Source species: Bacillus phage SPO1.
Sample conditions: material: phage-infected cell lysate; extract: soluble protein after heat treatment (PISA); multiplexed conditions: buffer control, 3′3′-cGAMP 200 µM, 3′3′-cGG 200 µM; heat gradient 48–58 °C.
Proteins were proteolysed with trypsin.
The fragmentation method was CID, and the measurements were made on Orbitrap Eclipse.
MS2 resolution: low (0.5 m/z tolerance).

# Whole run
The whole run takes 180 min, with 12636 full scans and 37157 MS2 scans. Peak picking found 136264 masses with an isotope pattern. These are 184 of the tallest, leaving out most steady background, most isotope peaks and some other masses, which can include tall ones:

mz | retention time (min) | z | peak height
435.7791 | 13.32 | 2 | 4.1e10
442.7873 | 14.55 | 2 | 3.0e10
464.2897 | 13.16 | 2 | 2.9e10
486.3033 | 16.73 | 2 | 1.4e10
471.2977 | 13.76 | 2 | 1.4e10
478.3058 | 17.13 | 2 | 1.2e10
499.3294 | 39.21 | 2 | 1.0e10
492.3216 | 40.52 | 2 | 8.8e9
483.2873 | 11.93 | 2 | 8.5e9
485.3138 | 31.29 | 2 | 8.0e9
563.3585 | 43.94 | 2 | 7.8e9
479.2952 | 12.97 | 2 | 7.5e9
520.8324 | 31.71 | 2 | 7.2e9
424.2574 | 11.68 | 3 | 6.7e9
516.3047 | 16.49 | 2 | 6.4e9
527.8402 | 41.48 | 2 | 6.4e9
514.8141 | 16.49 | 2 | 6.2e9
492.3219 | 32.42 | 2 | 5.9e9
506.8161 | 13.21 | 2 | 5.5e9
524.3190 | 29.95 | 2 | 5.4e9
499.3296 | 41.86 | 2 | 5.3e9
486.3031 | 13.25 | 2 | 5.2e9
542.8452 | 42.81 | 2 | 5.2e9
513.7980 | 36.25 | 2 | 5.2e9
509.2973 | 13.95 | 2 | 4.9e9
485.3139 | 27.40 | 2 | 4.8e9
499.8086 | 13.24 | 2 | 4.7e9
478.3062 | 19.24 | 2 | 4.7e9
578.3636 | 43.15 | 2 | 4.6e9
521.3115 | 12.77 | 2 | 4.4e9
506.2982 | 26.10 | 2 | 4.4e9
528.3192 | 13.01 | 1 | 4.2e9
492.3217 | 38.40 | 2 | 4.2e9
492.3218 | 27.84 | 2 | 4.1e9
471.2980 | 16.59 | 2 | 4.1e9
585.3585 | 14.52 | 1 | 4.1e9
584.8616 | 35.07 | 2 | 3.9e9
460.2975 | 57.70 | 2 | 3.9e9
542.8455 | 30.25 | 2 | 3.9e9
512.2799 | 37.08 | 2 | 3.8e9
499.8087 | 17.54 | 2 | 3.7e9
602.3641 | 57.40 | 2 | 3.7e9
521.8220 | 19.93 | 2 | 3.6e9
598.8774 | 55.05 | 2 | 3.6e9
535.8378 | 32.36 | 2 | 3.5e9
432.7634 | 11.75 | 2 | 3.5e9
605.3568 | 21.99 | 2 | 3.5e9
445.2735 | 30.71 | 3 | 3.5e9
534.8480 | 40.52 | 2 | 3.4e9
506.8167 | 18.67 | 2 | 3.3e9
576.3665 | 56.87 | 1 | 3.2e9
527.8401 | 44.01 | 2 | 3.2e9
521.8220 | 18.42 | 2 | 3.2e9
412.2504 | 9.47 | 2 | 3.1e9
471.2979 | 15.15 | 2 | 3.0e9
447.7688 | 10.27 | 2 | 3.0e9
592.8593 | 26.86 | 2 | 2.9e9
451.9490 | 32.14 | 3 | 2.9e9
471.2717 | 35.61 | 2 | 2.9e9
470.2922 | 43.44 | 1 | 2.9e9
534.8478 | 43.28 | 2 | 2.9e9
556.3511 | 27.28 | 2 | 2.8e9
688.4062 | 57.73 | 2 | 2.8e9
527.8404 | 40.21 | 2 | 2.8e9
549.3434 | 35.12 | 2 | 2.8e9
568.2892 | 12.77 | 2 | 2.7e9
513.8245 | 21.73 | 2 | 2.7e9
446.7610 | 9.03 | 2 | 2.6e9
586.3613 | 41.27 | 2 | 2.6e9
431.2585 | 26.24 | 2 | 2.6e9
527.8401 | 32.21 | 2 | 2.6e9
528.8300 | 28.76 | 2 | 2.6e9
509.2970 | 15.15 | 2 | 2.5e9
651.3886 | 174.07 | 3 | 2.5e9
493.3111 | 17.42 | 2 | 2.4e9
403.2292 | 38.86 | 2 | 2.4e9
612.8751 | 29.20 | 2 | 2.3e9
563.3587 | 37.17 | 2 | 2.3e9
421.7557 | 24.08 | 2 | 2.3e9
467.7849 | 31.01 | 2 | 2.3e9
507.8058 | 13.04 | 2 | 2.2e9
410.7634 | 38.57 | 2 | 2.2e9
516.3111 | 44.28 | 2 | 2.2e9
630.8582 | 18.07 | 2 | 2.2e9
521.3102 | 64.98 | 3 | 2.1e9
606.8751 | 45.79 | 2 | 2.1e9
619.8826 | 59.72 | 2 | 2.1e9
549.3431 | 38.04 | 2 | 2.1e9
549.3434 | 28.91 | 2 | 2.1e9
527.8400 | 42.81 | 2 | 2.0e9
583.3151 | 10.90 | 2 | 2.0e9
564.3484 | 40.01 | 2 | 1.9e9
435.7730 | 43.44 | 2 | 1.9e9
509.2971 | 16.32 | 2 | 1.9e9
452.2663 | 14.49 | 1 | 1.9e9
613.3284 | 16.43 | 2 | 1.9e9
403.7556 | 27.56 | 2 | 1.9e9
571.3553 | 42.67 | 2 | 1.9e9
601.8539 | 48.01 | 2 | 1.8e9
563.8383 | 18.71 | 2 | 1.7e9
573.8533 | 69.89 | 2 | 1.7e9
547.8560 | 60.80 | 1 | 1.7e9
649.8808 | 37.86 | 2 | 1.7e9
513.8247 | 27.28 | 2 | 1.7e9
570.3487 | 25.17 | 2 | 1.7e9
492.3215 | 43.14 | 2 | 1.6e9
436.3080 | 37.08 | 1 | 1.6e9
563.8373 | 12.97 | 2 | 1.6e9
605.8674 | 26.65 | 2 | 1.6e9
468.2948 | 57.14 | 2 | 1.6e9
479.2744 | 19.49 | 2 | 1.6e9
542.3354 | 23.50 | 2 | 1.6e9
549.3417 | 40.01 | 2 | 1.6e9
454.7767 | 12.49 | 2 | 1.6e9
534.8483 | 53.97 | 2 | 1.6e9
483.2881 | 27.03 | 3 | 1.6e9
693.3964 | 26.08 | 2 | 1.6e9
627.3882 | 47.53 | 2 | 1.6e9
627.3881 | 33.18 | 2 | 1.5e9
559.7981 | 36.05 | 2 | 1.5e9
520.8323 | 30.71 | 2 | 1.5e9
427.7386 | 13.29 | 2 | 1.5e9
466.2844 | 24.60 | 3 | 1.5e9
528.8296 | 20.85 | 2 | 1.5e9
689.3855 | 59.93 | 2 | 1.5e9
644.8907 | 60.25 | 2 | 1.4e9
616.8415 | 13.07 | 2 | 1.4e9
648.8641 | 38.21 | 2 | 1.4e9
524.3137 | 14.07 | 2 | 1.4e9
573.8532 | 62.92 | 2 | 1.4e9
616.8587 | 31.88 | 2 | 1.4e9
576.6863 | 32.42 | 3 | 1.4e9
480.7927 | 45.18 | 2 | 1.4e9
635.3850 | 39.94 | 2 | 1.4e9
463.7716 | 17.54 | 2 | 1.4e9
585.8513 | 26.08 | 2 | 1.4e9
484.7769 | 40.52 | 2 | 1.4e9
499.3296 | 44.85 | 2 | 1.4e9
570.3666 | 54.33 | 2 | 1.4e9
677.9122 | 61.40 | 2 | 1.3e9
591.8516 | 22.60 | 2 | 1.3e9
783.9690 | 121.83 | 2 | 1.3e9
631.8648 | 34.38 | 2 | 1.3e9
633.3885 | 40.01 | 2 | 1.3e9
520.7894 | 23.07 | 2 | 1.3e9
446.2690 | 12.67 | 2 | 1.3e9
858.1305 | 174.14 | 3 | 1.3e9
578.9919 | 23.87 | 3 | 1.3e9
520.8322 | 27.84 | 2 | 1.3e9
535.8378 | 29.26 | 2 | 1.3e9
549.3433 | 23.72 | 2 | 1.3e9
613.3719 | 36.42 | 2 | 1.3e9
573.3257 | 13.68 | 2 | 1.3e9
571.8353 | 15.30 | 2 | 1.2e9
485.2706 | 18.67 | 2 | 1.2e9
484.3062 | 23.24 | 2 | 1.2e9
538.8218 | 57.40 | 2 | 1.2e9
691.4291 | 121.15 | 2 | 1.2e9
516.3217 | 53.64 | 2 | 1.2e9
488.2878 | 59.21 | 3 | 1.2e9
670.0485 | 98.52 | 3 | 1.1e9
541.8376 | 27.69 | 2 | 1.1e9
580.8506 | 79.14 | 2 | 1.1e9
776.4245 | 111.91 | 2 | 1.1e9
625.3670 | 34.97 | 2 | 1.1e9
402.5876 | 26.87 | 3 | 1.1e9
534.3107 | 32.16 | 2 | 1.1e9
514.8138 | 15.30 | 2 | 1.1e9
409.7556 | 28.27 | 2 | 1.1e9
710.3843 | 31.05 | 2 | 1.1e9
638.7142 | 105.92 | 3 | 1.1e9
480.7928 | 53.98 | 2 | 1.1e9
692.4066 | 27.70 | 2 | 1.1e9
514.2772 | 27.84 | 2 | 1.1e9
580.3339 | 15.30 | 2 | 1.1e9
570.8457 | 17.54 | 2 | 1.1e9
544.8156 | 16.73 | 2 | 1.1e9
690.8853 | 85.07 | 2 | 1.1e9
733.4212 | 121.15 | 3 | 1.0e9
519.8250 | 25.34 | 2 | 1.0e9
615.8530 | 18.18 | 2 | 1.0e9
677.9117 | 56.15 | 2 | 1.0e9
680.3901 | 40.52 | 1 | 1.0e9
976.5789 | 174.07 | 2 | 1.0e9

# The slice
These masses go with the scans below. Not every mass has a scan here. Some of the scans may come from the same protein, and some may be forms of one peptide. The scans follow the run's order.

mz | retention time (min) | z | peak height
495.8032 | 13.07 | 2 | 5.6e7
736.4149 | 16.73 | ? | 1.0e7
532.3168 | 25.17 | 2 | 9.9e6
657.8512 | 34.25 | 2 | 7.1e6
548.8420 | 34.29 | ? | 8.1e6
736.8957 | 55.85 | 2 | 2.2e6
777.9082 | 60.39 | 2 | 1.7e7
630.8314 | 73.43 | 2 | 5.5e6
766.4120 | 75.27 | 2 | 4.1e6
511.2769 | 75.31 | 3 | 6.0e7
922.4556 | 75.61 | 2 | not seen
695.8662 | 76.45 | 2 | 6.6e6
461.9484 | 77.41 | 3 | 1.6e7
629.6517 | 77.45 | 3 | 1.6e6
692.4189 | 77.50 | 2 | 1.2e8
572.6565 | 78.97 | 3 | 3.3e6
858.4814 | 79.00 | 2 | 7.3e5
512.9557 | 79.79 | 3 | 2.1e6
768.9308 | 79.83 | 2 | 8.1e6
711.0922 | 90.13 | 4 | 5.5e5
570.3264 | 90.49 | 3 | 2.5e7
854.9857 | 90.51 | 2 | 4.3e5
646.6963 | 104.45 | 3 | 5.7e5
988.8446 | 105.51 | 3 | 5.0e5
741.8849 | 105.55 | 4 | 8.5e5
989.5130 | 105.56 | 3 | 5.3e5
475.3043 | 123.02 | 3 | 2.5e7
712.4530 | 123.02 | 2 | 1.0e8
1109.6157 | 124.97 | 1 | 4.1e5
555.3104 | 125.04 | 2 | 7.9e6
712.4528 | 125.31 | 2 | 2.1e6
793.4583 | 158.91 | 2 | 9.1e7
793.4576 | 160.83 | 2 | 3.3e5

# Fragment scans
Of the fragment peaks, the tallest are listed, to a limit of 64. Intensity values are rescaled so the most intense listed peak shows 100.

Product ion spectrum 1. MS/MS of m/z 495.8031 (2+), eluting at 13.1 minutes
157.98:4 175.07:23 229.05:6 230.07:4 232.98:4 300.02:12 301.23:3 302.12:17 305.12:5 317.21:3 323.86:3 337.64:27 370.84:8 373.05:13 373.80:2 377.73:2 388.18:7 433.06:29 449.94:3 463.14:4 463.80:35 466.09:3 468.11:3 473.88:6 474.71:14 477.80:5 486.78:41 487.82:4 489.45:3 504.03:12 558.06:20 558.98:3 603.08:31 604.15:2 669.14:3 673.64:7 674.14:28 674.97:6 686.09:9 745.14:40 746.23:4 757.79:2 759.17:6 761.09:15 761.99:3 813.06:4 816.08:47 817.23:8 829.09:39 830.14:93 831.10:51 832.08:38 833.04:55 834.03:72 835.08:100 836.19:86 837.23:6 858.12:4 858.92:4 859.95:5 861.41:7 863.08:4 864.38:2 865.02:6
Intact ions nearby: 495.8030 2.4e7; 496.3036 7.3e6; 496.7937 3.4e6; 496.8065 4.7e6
Likeliest peptide: [TMTpro]-QAVAAAR (98%)
Assignments:
m/z 486.78: precursor-18^2
m/z 745.14: b5
m/z 603.08: b3
m/z 433.06: b1
m/z 674.14: b4
m/z 175.07: y1
m/z 558.06: y6
m/z 504.03: b2
m/z 674.97: b4 M+1
m/z 746.23: b5 M+1
m/z 558.98: y6 M+1
m/z 604.15: b3 M+1

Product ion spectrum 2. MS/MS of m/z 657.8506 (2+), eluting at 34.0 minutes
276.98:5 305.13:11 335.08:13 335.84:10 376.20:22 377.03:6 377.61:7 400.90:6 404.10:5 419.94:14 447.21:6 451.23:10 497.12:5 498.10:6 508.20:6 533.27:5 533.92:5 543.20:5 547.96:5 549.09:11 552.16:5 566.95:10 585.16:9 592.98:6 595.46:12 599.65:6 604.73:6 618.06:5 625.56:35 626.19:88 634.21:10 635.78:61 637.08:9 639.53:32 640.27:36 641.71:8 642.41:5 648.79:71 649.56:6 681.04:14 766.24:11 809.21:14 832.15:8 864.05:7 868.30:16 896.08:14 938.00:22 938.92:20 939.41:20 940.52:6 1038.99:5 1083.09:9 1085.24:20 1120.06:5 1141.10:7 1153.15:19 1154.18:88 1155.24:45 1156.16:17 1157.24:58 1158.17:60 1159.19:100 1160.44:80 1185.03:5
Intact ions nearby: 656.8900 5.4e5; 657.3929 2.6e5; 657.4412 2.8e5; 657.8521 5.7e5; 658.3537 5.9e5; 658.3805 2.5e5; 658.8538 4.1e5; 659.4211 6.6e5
Likeliest peptide: [TMTpro]-AASFQETTR (65%)
Assignments:
m/z 648.79: precursor-18^2
m/z 376.20: b1
m/z 939.41: y8
m/z 868.30: y7
m/z 681.04: b4
m/z 809.21: b5
m/z 634.21: y5
m/z 447.21: b2
m/z 940.52: y8 M+1

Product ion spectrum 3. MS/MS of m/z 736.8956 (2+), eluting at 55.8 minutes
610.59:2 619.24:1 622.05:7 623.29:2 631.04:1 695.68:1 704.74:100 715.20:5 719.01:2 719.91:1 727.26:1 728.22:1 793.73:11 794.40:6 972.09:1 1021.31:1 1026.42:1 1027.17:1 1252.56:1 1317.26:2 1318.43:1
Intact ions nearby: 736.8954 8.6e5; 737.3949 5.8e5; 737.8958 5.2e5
Likeliest peptide: [TMTpro]-M[Oxidation]TGQLVQYGR (90%)
Assignments:
m/z 622.05: y5

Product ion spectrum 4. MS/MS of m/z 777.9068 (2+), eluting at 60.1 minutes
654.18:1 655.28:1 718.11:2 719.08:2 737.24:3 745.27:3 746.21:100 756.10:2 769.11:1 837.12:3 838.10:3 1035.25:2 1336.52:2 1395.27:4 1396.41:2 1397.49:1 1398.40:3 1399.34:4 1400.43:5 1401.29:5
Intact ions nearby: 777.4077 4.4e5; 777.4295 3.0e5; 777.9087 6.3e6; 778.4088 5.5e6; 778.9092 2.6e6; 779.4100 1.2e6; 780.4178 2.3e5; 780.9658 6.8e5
Likeliest peptide: [TMTpro]-TNTTDM[Oxidation]VSIPR (60%)
Assignments:
m/z 837.12: b5
m/z 1035.25: y9

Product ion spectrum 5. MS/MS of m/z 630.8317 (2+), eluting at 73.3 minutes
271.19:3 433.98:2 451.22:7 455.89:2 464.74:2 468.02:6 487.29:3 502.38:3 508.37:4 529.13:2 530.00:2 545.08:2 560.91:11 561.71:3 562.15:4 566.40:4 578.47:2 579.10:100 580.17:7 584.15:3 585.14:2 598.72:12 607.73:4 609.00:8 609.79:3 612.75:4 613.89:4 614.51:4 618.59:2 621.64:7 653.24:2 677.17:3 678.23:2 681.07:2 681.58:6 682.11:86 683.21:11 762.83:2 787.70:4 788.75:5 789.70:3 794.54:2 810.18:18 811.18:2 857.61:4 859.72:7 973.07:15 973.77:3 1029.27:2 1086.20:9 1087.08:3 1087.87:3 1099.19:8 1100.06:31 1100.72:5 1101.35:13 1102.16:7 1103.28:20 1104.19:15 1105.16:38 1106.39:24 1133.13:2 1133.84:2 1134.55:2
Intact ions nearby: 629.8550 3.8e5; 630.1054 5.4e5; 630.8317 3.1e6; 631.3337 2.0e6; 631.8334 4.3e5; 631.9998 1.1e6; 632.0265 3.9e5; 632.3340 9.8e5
Likeliest peptide: [TMTpro]-M[Dioxidation]VDQYLR (90%)
Assignments:
m/z 579.10: y4
m/z 682.11: b3
m/z 810.18: b4
m/z 973.07: b5
m/z 683.21: b3 M+1
m/z 1086.20: b6
m/z 451.22: y3
m/z 621.64: precursor-18^2
m/z 580.17: y4 M+1
m/z 468.02: b1
m/z 677.17: y5-17
m/z 1087.08: b6 M+1
m/z 811.18: b4 M+1

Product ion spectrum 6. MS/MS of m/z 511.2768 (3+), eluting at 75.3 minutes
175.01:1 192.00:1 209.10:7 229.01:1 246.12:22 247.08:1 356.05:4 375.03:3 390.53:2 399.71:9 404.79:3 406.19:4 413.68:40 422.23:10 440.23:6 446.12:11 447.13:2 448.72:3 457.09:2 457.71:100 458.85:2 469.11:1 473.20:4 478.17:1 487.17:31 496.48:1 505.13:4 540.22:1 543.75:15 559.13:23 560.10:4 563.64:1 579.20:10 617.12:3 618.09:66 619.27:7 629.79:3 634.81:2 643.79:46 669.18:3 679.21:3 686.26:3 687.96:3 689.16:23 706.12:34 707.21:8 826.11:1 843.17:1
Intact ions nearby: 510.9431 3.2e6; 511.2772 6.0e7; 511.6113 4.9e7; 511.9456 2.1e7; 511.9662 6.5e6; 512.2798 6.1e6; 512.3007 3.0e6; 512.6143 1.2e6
Likeliest peptide: [TMTpro]-TPDAHFLAEAR (99%)
Assignments:
m/z 457.71: y8^2
m/z 618.09: b3
m/z 643.79: b9^2
m/z 413.68: b5^2
m/z 706.12: y6
m/z 487.17: b6^2
m/z 689.16: b4
m/z 559.13: y5
m/z 246.12: y2
m/z 543.75: b7^2
m/z 446.12: y4
m/z 579.20: b8^2
m/z 422.23: y7^2
m/z 707.21: y6 M+1
m/z 619.27: b3 M+1
m/z 560.10: y5 M+1
m/z 406.19: b1
m/z 679.21: b10^2
m/z 375.03: y3
m/z 448.72: y8-18^2
m/z 634.81: b9-18^2
m/z 447.13: y4 M+1

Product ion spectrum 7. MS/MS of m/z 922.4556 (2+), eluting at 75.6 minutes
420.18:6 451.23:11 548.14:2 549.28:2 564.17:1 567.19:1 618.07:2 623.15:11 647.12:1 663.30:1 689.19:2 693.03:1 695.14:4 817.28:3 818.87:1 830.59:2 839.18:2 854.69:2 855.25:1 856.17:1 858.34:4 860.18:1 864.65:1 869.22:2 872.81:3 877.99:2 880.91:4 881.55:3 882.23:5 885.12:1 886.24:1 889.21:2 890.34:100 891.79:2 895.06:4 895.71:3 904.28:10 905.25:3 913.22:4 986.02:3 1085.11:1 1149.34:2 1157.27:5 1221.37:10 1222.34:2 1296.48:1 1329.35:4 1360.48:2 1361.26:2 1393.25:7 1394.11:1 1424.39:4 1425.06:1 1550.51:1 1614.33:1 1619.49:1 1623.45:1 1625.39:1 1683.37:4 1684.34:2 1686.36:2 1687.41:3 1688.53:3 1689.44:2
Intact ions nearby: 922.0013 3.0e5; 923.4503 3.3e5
Likeliest peptide: [TMTpro]-DFQYTM[Oxidation]DGDK[TMTpro] (99%)
Assignments:
m/z 451.23: y1
m/z 623.15: y3
m/z 1221.37: b7
m/z 1393.25: b9
m/z 420.18: b1
m/z 695.14: b3
m/z 858.34: b4
m/z 1424.39: y9
m/z 913.22: precursor-18^2
m/z 548.14: y2-18
m/z 1222.34: b7 M+1
m/z 1394.11: b9 M+1

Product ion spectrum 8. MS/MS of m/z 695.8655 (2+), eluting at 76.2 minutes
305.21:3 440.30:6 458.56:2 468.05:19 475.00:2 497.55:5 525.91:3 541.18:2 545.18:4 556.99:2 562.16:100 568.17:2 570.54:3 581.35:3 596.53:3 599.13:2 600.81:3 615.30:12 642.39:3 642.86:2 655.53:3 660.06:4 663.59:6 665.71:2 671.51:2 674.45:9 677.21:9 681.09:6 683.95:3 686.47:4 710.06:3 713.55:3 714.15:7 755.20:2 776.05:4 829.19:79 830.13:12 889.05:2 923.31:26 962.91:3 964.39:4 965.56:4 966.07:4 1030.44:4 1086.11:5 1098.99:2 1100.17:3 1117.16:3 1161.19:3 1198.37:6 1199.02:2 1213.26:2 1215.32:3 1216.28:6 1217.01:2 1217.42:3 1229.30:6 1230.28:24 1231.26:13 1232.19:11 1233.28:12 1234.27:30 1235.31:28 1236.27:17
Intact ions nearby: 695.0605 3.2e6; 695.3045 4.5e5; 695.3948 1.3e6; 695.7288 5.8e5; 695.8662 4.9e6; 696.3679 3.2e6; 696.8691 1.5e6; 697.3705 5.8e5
Likeliest peptide: [TMTpro]-YFVDSNSVR (99%)
Assignments:
m/z 562.16: y5
m/z 829.19: b4
m/z 923.31: y8
m/z 468.05: b1
m/z 830.13: b4 M+1
m/z 615.30: b2
m/z 677.21: y6
m/z 714.15: b3
m/z 1198.37: b8-18
m/z 1030.44: b6
m/z 660.06: y6-17
m/z 545.18: y5-17
m/z 475.00: y4

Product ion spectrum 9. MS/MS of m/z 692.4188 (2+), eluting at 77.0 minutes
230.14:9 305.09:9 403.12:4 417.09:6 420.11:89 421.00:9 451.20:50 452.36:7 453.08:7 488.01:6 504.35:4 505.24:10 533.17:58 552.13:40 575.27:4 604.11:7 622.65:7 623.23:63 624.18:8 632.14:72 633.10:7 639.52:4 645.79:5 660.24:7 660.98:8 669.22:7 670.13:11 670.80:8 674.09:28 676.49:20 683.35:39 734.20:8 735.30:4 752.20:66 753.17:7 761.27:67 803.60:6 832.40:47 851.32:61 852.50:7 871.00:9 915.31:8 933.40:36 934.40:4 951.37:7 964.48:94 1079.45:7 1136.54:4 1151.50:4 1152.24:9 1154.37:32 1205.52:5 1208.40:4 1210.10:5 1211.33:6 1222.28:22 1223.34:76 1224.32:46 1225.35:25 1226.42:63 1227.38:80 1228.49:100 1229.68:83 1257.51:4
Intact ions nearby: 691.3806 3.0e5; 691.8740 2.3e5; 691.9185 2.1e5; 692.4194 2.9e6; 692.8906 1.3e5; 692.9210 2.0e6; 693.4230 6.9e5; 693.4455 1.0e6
Likeliest peptide: [TMTpro]-DIVEATK[TMTpro] (99%)
Assignments:
m/z 964.48: y6
m/z 420.11: b1
m/z 632.14: b3
m/z 761.27: b4
m/z 752.20: y4
m/z 623.23: y3
m/z 851.32: y5
m/z 533.17: b2
m/z 451.20: y1
m/z 832.40: b5
m/z 552.13: y2
m/z 683.35: precursor-18^2
m/z 933.40: b6
m/z 505.24: a2
m/z 421.00: b1 M+1
m/z 624.18: y3 M+1
m/z 734.20: y4-18
m/z 915.31: b6-18
m/z 633.10: b3 M+1
m/z 604.11: a3
m/z 753.17: y4 M+1
m/z 452.36: y1 M+1
m/z 852.50: y5 M+1
m/z 934.40: b6 M+1

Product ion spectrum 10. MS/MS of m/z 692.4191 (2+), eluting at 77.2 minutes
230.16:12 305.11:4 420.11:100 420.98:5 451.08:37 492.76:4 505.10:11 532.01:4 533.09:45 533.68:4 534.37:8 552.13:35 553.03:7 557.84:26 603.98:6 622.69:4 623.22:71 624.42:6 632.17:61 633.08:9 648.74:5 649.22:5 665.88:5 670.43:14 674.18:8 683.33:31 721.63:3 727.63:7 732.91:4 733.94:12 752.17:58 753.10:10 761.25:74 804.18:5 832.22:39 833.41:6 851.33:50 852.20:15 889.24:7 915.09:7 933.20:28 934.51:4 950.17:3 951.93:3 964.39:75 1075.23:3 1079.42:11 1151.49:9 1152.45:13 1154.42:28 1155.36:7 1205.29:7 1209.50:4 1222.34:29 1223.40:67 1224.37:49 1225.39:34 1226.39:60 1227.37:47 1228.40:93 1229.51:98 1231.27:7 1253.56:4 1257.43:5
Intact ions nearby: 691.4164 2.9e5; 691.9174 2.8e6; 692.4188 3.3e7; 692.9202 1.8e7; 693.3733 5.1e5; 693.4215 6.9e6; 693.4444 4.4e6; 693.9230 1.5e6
The same precursor as scan 9 and at about the same time. Shared peaks include scan 9's b5, b6, y1, y2, y3, y4, y5 and y6.
Likeliest peptide: [TMTpro]-DIVEATK[TMTpro] (99%)
Assignments:
m/z 420.11: b1
m/z 964.39: y6
m/z 761.25: b4
m/z 623.22: y3
m/z 632.17: b3
m/z 752.17: y4
m/z 851.33: y5
m/z 533.09: b2
m/z 832.22: b5
m/z 451.08: y1
m/z 552.13: y2
m/z 683.33: precursor-18^2
m/z 933.20: b6
m/z 852.20: y5 M+1
m/z 505.10: a2
m/z 753.10: y4 M+1
m/z 633.08: b3 M+1
m/z 553.03: y2 M+1
m/z 624.42: y3 M+1
m/z 804.18: a5
m/z 420.98: b1 M+1

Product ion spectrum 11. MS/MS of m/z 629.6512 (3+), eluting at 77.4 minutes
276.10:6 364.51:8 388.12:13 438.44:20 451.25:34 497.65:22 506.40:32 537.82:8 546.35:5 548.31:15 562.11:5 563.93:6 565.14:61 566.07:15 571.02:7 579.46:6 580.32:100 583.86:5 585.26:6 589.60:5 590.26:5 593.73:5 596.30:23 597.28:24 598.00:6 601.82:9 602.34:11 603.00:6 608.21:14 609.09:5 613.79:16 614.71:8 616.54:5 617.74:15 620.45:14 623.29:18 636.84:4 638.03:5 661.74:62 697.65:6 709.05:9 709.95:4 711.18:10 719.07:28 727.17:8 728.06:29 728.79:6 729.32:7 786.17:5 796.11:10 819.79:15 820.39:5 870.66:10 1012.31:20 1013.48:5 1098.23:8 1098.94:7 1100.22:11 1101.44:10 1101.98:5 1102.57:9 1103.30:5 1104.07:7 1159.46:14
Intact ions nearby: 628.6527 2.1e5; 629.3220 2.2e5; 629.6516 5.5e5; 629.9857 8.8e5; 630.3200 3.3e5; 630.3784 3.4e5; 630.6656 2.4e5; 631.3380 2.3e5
Likeliest peptide: [TMTpro]-M[Oxidation]DAASSEFYNK[TMTpro] (99%)
Assignments:
m/z 580.32: b8^2
m/z 661.74: b9^2
m/z 565.14: y2
m/z 451.25: y1
m/z 506.40: b7^2
m/z 728.06: y3
m/z 719.07: b10^2
m/z 497.65: b7-18^2
m/z 1012.31: b7
m/z 438.44: y4^2
m/z 566.07: y2 M+1
m/z 548.31: y2-17
m/z 1159.46: b8
m/z 711.18: y3-17
m/z 796.11: b5
m/z 364.51: y3^2
m/z 1013.48: b7 M+1
m/z 638.03: b3
m/z 546.35: y6^2
m/z 589.60: y7^2

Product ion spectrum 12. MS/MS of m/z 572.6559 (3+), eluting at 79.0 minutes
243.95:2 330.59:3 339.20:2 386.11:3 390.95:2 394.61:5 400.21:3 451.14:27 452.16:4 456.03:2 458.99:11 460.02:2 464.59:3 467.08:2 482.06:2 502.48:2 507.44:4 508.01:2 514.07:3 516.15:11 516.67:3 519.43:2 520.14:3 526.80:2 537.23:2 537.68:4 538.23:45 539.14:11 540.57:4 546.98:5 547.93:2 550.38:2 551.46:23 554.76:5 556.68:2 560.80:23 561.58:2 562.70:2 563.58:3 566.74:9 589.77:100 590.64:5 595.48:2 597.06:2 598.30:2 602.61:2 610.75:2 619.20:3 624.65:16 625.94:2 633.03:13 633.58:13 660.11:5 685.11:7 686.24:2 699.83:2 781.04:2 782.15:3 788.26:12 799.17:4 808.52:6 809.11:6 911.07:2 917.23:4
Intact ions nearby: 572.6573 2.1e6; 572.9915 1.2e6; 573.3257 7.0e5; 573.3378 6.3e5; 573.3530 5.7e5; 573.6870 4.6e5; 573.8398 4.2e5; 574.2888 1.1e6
Likeliest peptide: [TMTpro]-QNLQENFSK[TMTpro] (99%)
Assignments:
m/z 589.77: b7^2
m/z 538.23: y2
m/z 451.14: y1
m/z 624.65: b8-18^2 or b8-17^2
m/z 633.03: b8^2
m/z 788.26: b4
m/z 516.15: b6^2
m/z 539.14: y2 M+1
m/z 458.99: b5^2
m/z 566.74: precursor-18^3
m/z 685.11: y3
m/z 660.11: b3
m/z 546.98: b2
m/z 394.61: b4^2
m/z 917.23: b5
m/z 799.17: y4
m/z 452.16: y1 M+1
m/z 464.59: y5^2
m/z 400.21: y4^2
m/z 686.24: y3 M+1

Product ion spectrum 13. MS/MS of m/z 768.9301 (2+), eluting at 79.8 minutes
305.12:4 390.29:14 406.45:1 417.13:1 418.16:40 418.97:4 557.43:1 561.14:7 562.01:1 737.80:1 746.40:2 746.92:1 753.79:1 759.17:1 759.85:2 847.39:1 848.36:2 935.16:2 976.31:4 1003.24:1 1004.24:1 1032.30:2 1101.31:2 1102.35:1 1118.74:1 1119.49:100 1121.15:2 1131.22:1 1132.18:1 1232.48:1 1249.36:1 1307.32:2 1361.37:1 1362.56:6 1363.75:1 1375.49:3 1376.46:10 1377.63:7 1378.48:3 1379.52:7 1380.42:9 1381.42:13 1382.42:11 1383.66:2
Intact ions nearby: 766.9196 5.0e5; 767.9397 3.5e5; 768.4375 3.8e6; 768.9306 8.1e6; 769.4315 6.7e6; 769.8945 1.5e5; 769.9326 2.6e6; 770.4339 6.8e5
Likeliest peptide: [TMTpro]-IPSSSAESSVIR (99%)
Assignments:
m/z 1119.49: y11
m/z 418.16: b1
m/z 390.29: a1
m/z 561.14: y5
m/z 1362.56: b11
m/z 976.31: b7
m/z 418.97: b1 M+1
m/z 1101.31: y11-18
m/z 759.85: precursor-18^2
m/z 1363.75: b11 M+1
m/z 562.01: y5 M+1

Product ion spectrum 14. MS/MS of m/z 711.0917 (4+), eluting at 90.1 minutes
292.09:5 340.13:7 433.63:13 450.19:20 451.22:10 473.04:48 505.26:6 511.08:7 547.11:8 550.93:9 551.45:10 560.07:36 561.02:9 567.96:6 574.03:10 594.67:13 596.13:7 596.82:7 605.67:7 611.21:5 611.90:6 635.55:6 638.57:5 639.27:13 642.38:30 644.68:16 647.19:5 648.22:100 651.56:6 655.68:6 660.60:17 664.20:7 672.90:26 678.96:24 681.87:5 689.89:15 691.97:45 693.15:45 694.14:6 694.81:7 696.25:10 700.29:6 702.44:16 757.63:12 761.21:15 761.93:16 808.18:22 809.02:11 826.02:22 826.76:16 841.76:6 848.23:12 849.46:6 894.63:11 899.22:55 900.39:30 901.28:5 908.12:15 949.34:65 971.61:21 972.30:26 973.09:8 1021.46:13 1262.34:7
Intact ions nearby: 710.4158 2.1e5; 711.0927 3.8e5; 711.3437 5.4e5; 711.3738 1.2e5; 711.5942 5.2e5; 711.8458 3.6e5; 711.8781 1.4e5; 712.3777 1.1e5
Likeliest peptide: [TMTpro]-QFLDEHNNPDHYQPELPSSNR (99%)
Assignments:
m/z 648.22: b13^3
m/z 899.22: y8
m/z 693.15: b3
m/z 560.07: y5
m/z 900.39: y8 M+1
m/z 972.30: b13^2
m/z 808.18: b4
m/z 826.02: b11^2
m/z 450.19: y8^2
m/z 761.21: y13-18^2 or b16^3
m/z 908.12: b12^2
m/z 594.67: b7^2
m/z 757.63: b10^2
m/z 809.02: b4 M+1
m/z 561.02: y5 M+1
m/z 664.20: y11^2
m/z 694.14: b3 M+1
m/z 700.29: b9^2
m/z 651.56: b8^2

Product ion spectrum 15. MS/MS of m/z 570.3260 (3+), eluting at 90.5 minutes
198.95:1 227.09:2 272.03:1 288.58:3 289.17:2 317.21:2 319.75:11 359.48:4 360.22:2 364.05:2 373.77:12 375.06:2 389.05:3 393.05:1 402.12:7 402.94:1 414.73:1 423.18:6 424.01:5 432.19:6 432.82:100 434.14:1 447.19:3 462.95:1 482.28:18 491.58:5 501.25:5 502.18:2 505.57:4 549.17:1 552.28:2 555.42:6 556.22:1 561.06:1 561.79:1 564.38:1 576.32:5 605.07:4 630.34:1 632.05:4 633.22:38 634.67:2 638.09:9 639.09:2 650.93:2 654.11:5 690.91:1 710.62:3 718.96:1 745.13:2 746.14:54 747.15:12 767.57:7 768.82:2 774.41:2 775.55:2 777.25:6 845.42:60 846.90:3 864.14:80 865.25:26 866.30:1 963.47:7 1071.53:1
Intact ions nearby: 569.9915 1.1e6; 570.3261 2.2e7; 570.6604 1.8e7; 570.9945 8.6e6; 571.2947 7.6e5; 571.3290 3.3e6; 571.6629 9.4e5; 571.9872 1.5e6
Likeliest peptide: [TMTpro]-AAEGIVPEHVLNR (99%)
Assignments:
m/z 432.82: y7^2
m/z 864.14: y7
m/z 845.42: b6
m/z 746.14: b5
m/z 633.22: b4
m/z 865.25: y7 M+1
m/z 482.28: y8^2
m/z 747.15: b5 M+1
m/z 373.77: b5^2
m/z 319.75: y5^2
m/z 638.09: y5
m/z 963.47: y8
m/z 402.12: y3
m/z 423.18: b6^2
m/z 501.25: y4
m/z 576.32: b3
m/z 632.05: y11^2
m/z 447.19: b2
m/z 639.09: y5 M+1
m/z 502.18: y4 M+1
m/z 402.94: y3 M+1

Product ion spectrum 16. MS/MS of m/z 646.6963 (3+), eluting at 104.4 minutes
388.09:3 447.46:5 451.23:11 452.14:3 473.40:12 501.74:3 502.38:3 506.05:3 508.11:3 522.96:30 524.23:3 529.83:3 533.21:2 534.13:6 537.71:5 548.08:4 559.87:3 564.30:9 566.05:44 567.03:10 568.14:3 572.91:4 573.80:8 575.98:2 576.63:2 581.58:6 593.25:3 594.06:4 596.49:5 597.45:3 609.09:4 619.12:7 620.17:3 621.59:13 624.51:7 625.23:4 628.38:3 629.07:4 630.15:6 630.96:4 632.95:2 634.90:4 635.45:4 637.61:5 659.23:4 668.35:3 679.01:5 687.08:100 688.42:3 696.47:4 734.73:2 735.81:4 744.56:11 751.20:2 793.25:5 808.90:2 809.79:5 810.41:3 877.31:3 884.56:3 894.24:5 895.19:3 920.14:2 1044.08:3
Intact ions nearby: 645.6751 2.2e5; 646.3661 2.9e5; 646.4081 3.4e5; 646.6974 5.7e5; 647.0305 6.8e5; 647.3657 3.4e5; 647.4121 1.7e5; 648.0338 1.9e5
Likeliest peptide: [TMTpro]-SNPNDLVTNIDK[TMTpro] (99%)
Assignments:
m/z 687.08: b10^2
m/z 566.05: y2
m/z 522.96: b7^2
m/z 621.59: b9-18^2 or b9-17^2
m/z 473.40: b6^2
m/z 451.23: y1
m/z 744.56: b11^2
m/z 567.03: y2 M+1
m/z 564.30: b8-18^2
m/z 573.80: b8^2
m/z 894.24: y5
m/z 793.25: y4
m/z 895.19: y5 M+1
m/z 452.14: y1 M+1
m/z 506.05: b2

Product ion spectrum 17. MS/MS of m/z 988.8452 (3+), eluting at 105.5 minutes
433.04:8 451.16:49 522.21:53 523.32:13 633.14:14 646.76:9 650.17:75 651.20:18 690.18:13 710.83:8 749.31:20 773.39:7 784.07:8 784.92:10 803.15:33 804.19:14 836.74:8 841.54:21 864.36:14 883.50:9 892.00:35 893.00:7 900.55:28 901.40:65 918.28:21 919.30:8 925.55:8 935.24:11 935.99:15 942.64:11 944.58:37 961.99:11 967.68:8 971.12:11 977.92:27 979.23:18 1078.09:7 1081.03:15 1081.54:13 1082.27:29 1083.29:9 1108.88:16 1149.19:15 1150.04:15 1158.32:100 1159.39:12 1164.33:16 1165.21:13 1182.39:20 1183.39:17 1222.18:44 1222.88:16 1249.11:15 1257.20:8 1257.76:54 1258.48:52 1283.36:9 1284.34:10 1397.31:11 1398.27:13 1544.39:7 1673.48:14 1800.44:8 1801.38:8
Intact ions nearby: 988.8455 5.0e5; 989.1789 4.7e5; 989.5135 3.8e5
Likeliest peptide: [TMTpro]-QSGIIDYTTNM[Oxidation]QQSVNDVQAK[TMTpro] (99%)
Assignments:
m/z 1158.32: b18^2
m/z 650.17: y3
m/z 901.40: b13^2
m/z 1257.76: b20^2
m/z 522.21: y2
m/z 451.16: y1
m/z 1222.18: b19^2
m/z 944.58: b14^2
m/z 892.00: y13^2
m/z 803.15: b5
m/z 841.54: y12^2
m/z 918.28: b6
m/z 1182.39: b8
m/z 749.31: y4
m/z 651.20: y3 M+1
m/z 1183.39: b8 M+1
m/z 1222.88: y19^2
m/z 1108.88: b17^2
m/z 1164.33: y8 or b8-18
m/z 864.36: y5
m/z 633.14: y3-17
m/z 804.19: b5 M+1
m/z 523.32: y2 M+1
m/z 1081.54: y16^2
m/z 690.18: b4
m/z 935.24: b14-18^2
m/z 942.64: y14^2
m/z 646.76: y9^2
m/z 1283.36: b9
m/z 836.74: b12^2
m/z 919.30: b6 M+1
m/z 710.83: y10^2
m/z 784.07: y11^2
m/z 433.04: b1
m/z 1544.39: b11

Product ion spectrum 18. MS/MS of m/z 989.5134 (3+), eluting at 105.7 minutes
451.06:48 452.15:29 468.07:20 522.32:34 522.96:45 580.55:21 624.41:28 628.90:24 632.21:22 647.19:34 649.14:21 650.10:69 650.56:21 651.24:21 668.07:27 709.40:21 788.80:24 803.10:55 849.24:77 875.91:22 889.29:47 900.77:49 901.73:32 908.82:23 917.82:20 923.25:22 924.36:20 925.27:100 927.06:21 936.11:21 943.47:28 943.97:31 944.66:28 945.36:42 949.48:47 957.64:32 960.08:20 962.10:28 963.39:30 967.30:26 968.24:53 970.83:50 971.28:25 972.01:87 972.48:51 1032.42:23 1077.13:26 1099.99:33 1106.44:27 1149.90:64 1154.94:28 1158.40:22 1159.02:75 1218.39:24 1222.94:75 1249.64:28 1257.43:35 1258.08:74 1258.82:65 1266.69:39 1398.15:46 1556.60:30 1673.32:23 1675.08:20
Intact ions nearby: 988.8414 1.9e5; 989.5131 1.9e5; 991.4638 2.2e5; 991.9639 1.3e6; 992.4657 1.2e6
Likeliest peptide: [TMTpro]-QSGIIDYTTNM[Oxidation]QQSVNDVQAK[TMTpro] via the M+2 peak (65%)
Assignments:
m/z 1222.94: y19^2
m/z 650.10: y3
m/z 803.10: b5
m/z 900.77: b13^2
m/z 451.06: y1
m/z 1266.69: y20^2
m/z 1257.43: b20^2
m/z 522.32: y2
m/z 1158.40: b18^2
m/z 632.21: y3-18

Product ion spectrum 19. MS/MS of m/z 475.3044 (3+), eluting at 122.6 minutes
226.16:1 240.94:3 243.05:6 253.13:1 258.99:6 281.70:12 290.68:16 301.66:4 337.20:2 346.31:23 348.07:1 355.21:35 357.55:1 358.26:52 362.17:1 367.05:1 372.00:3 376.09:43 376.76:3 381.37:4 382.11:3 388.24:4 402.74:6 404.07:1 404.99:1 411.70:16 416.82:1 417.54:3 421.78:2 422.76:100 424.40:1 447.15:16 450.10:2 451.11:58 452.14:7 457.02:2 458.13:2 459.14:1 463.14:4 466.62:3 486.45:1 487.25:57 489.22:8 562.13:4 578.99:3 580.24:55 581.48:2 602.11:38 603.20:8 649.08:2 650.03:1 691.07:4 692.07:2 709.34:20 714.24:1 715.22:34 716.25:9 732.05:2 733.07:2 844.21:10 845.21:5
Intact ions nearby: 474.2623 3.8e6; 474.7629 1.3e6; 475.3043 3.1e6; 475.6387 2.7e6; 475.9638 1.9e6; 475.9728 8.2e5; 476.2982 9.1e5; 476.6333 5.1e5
Likeliest peptide: [TMTpro]-AILLEEK[TMTpro] (99%)
Assignments:
m/z 422.76: b5^2
m/z 451.11: y1
m/z 487.25: b6^2
m/z 580.24: y2
m/z 358.26: b4^2
m/z 376.09: b1
m/z 602.11: b3
m/z 355.21: y3^2
m/z 715.22: b4
m/z 709.34: y3
m/z 290.68: y2^2
m/z 411.70: y4^2
m/z 844.21: b5
m/z 716.25: b4 M+1
m/z 603.20: b3 M+1
m/z 489.22: b2
m/z 452.14: y1 M+1
m/z 845.21: b5 M+1
m/z 562.13: y2-18

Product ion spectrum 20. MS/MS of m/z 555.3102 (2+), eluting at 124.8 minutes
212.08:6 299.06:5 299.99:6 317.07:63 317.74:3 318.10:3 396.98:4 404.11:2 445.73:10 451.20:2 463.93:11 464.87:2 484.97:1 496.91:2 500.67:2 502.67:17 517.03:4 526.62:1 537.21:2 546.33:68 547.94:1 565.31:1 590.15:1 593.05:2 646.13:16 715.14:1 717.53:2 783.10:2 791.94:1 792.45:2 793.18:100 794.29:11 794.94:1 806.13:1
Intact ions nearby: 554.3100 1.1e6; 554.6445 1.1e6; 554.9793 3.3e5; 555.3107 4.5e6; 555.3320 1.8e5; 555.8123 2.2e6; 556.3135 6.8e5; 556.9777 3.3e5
Likeliest peptide: [TMTpro]-VIEFPNS (95%)
Assignments:
m/z 793.18: b4
m/z 546.33: precursor-18^2
m/z 317.07: y3
m/z 646.13: b3
m/z 463.93: y4
m/z 794.29: b4 M+1
m/z 299.99: y3-17
m/z 517.03: b2
m/z 593.05: y5
m/z 464.87: y4 M+1

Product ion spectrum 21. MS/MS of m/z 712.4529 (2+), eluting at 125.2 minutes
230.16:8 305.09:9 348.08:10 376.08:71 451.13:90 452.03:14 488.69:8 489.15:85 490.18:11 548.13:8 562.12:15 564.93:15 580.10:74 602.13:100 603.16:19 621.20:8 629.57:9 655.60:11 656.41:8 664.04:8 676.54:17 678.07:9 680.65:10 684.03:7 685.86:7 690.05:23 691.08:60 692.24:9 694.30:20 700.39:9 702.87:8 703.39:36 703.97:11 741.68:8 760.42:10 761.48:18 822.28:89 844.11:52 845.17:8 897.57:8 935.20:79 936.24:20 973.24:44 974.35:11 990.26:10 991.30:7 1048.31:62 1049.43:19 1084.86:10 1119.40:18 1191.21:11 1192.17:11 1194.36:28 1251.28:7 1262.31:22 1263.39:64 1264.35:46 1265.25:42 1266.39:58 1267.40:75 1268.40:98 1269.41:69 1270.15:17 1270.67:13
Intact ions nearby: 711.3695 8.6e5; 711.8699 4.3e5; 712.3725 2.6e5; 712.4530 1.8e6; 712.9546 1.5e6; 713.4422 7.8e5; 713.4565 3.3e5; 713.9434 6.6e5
The same neutral mass as scan 19, in a different charge state, but 3 min later. Recurring here: that scan's b1, b2, b3, b5, y1 and y2.
Likeliest peptide: [TMTpro]-AILLEEK[TMTpro] (80%)
Assignments:
m/z 602.13: b3
m/z 451.13: y1
m/z 822.28: y4
m/z 489.15: b2
m/z 935.20: y5
m/z 580.10: y2
m/z 376.08: b1
m/z 1048.31: y6
m/z 844.11: b5
m/z 973.24: b6
m/z 703.39: precursor-18^2
m/z 936.24: y5 M+1
m/z 603.16: b3 M+1
m/z 1049.43: y6 M+1
m/z 562.12: y2-18
m/z 452.03: y1 M+1
m/z 974.35: b6 M+1
m/z 490.18: b2 M+1
m/z 348.08: a1
m/z 845.17: b5 M+1

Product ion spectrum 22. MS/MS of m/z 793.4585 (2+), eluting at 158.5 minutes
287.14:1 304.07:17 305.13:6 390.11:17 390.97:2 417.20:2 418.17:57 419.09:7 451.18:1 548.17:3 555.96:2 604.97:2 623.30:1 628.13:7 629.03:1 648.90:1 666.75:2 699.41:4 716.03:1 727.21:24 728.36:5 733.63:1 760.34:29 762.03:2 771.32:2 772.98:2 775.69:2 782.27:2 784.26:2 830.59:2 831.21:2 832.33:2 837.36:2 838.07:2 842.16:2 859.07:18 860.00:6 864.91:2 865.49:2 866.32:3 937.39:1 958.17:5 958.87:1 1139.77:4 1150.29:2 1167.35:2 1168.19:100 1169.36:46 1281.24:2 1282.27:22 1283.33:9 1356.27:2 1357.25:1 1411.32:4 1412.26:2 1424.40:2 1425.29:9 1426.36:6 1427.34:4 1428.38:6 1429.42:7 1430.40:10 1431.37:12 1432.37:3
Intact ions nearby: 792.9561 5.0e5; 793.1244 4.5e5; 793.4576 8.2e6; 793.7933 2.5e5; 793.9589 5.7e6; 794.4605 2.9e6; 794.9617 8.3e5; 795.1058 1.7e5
Likeliest peptide: [TMTpro]-LPLVPLTEDER (99%)
Assignments:
m/z 1168.19: y10
m/z 418.17: b1
m/z 1169.36: y10 M+1
m/z 727.21: b4
m/z 1282.27: b9
m/z 859.07: y7
m/z 390.11: a1
m/z 304.07: y2
m/z 1283.33: b9 M+1
m/z 628.13: b3
m/z 860.00: y7 M+1
m/z 728.36: b4 M+1
m/z 958.17: y8
m/z 699.41: a4
m/z 1411.32: b10
m/z 548.17: y4
m/z 842.16: y7-17
m/z 1412.26: b10 M+1
m/z 629.03: b3 M+1

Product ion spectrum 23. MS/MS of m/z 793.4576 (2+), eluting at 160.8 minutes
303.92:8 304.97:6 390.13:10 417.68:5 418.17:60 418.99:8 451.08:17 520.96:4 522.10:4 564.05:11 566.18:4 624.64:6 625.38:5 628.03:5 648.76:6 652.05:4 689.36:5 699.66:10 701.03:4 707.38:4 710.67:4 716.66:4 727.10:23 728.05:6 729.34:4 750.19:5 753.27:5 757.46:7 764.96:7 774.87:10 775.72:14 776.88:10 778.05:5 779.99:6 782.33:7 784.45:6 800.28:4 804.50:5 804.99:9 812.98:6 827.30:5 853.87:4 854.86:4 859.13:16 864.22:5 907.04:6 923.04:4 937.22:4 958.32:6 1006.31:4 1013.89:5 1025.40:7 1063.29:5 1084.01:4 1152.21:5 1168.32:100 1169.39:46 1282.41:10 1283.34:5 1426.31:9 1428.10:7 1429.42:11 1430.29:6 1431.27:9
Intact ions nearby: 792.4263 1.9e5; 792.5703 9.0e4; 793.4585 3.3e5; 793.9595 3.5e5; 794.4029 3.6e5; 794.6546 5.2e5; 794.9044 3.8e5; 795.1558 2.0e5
Same precursor as scan 22, but 2 min later. Recurring here: scan 22's b1, b3, b4, b9, y2, y7, y8 and y10.
Likeliest peptide: [TMTpro]-LPLVPLTEDER (95%)
Assignments:
m/z 1168.32: y10
m/z 418.17: b1
m/z 1169.39: y10 M+1
m/z 727.10: b4
m/z 859.13: y7
m/z 1282.41: b9
m/z 390.13: a1
m/z 303.92: y2
m/z 958.32: y8
m/z 728.05: b4 M+1
m/z 1283.34: b9 M+1
m/z 628.03: b3
m/z 937.22: b6

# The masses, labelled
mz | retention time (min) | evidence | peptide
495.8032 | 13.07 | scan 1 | [TMTpro]-QAVAAAR
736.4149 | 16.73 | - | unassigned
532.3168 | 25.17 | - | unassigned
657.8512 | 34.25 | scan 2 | [TMTpro]-AASFQETTR (uncertain)
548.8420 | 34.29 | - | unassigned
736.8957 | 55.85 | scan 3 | [TMTpro]-M[Oxidation]TGQLVQYGR
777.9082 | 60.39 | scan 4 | [TMTpro]-TNTTDM[Oxidation]VSIPR (uncertain)
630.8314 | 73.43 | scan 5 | [TMTpro]-M[Dioxidation]VDQYLR
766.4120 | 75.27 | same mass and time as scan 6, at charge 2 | [TMTpro]-TPDAHFLAEAR
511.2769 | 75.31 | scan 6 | [TMTpro]-TPDAHFLAEAR
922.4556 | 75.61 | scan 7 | [TMTpro]-DFQYTM[Oxidation]DGDK[TMTpro]
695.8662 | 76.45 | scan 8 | [TMTpro]-YFVDSNSVR
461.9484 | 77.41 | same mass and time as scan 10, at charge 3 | [TMTpro]-DIVEATK[TMTpro]
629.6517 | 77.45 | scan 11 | [TMTpro]-M[Oxidation]DAASSEFYNK[TMTpro]
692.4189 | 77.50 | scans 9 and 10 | [TMTpro]-DIVEATK[TMTpro]
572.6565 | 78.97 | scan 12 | [TMTpro]-QNLQENFSK[TMTpro]
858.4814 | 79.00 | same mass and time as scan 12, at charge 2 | [TMTpro]-QNLQENFSK[TMTpro]
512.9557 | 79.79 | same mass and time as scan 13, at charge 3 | [TMTpro]-IPSSSAESSVIR
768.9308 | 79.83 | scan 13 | [TMTpro]-IPSSSAESSVIR
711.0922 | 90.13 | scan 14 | [TMTpro]-QFLDEHNNPDHYQPELPSSNR
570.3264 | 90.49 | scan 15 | [TMTpro]-AAEGIVPEHVLNR
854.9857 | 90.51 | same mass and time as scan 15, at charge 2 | [TMTpro]-AAEGIVPEHVLNR
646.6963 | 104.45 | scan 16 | [TMTpro]-SNPNDLVTNIDK[TMTpro]
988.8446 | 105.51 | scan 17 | [TMTpro]-QSGIIDYTTNM[Oxidation]QQSVNDVQAK[TMTpro]
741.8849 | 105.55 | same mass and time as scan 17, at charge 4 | [TMTpro]-QSGIIDYTTNM[Oxidation]QQSVNDVQAK[TMTpro]
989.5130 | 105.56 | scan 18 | [TMTpro]-QSGIIDYTTNM[Oxidation]QQSVNDVQAK[TMTpro] via the M+2 peak (uncertain)
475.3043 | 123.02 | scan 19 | [TMTpro]-AILLEEK[TMTpro]
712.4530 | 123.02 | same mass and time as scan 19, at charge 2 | [TMTpro]-AILLEEK[TMTpro]
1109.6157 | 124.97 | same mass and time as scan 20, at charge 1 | [TMTpro]-VIEFPNS
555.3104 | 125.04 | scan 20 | [TMTpro]-VIEFPNS
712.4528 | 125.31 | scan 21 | [TMTpro]-AILLEEK[TMTpro] (uncertain)
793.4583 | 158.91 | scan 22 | [TMTpro]-LPLVPLTEDER
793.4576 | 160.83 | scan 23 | [TMTpro]-LPLVPLTEDER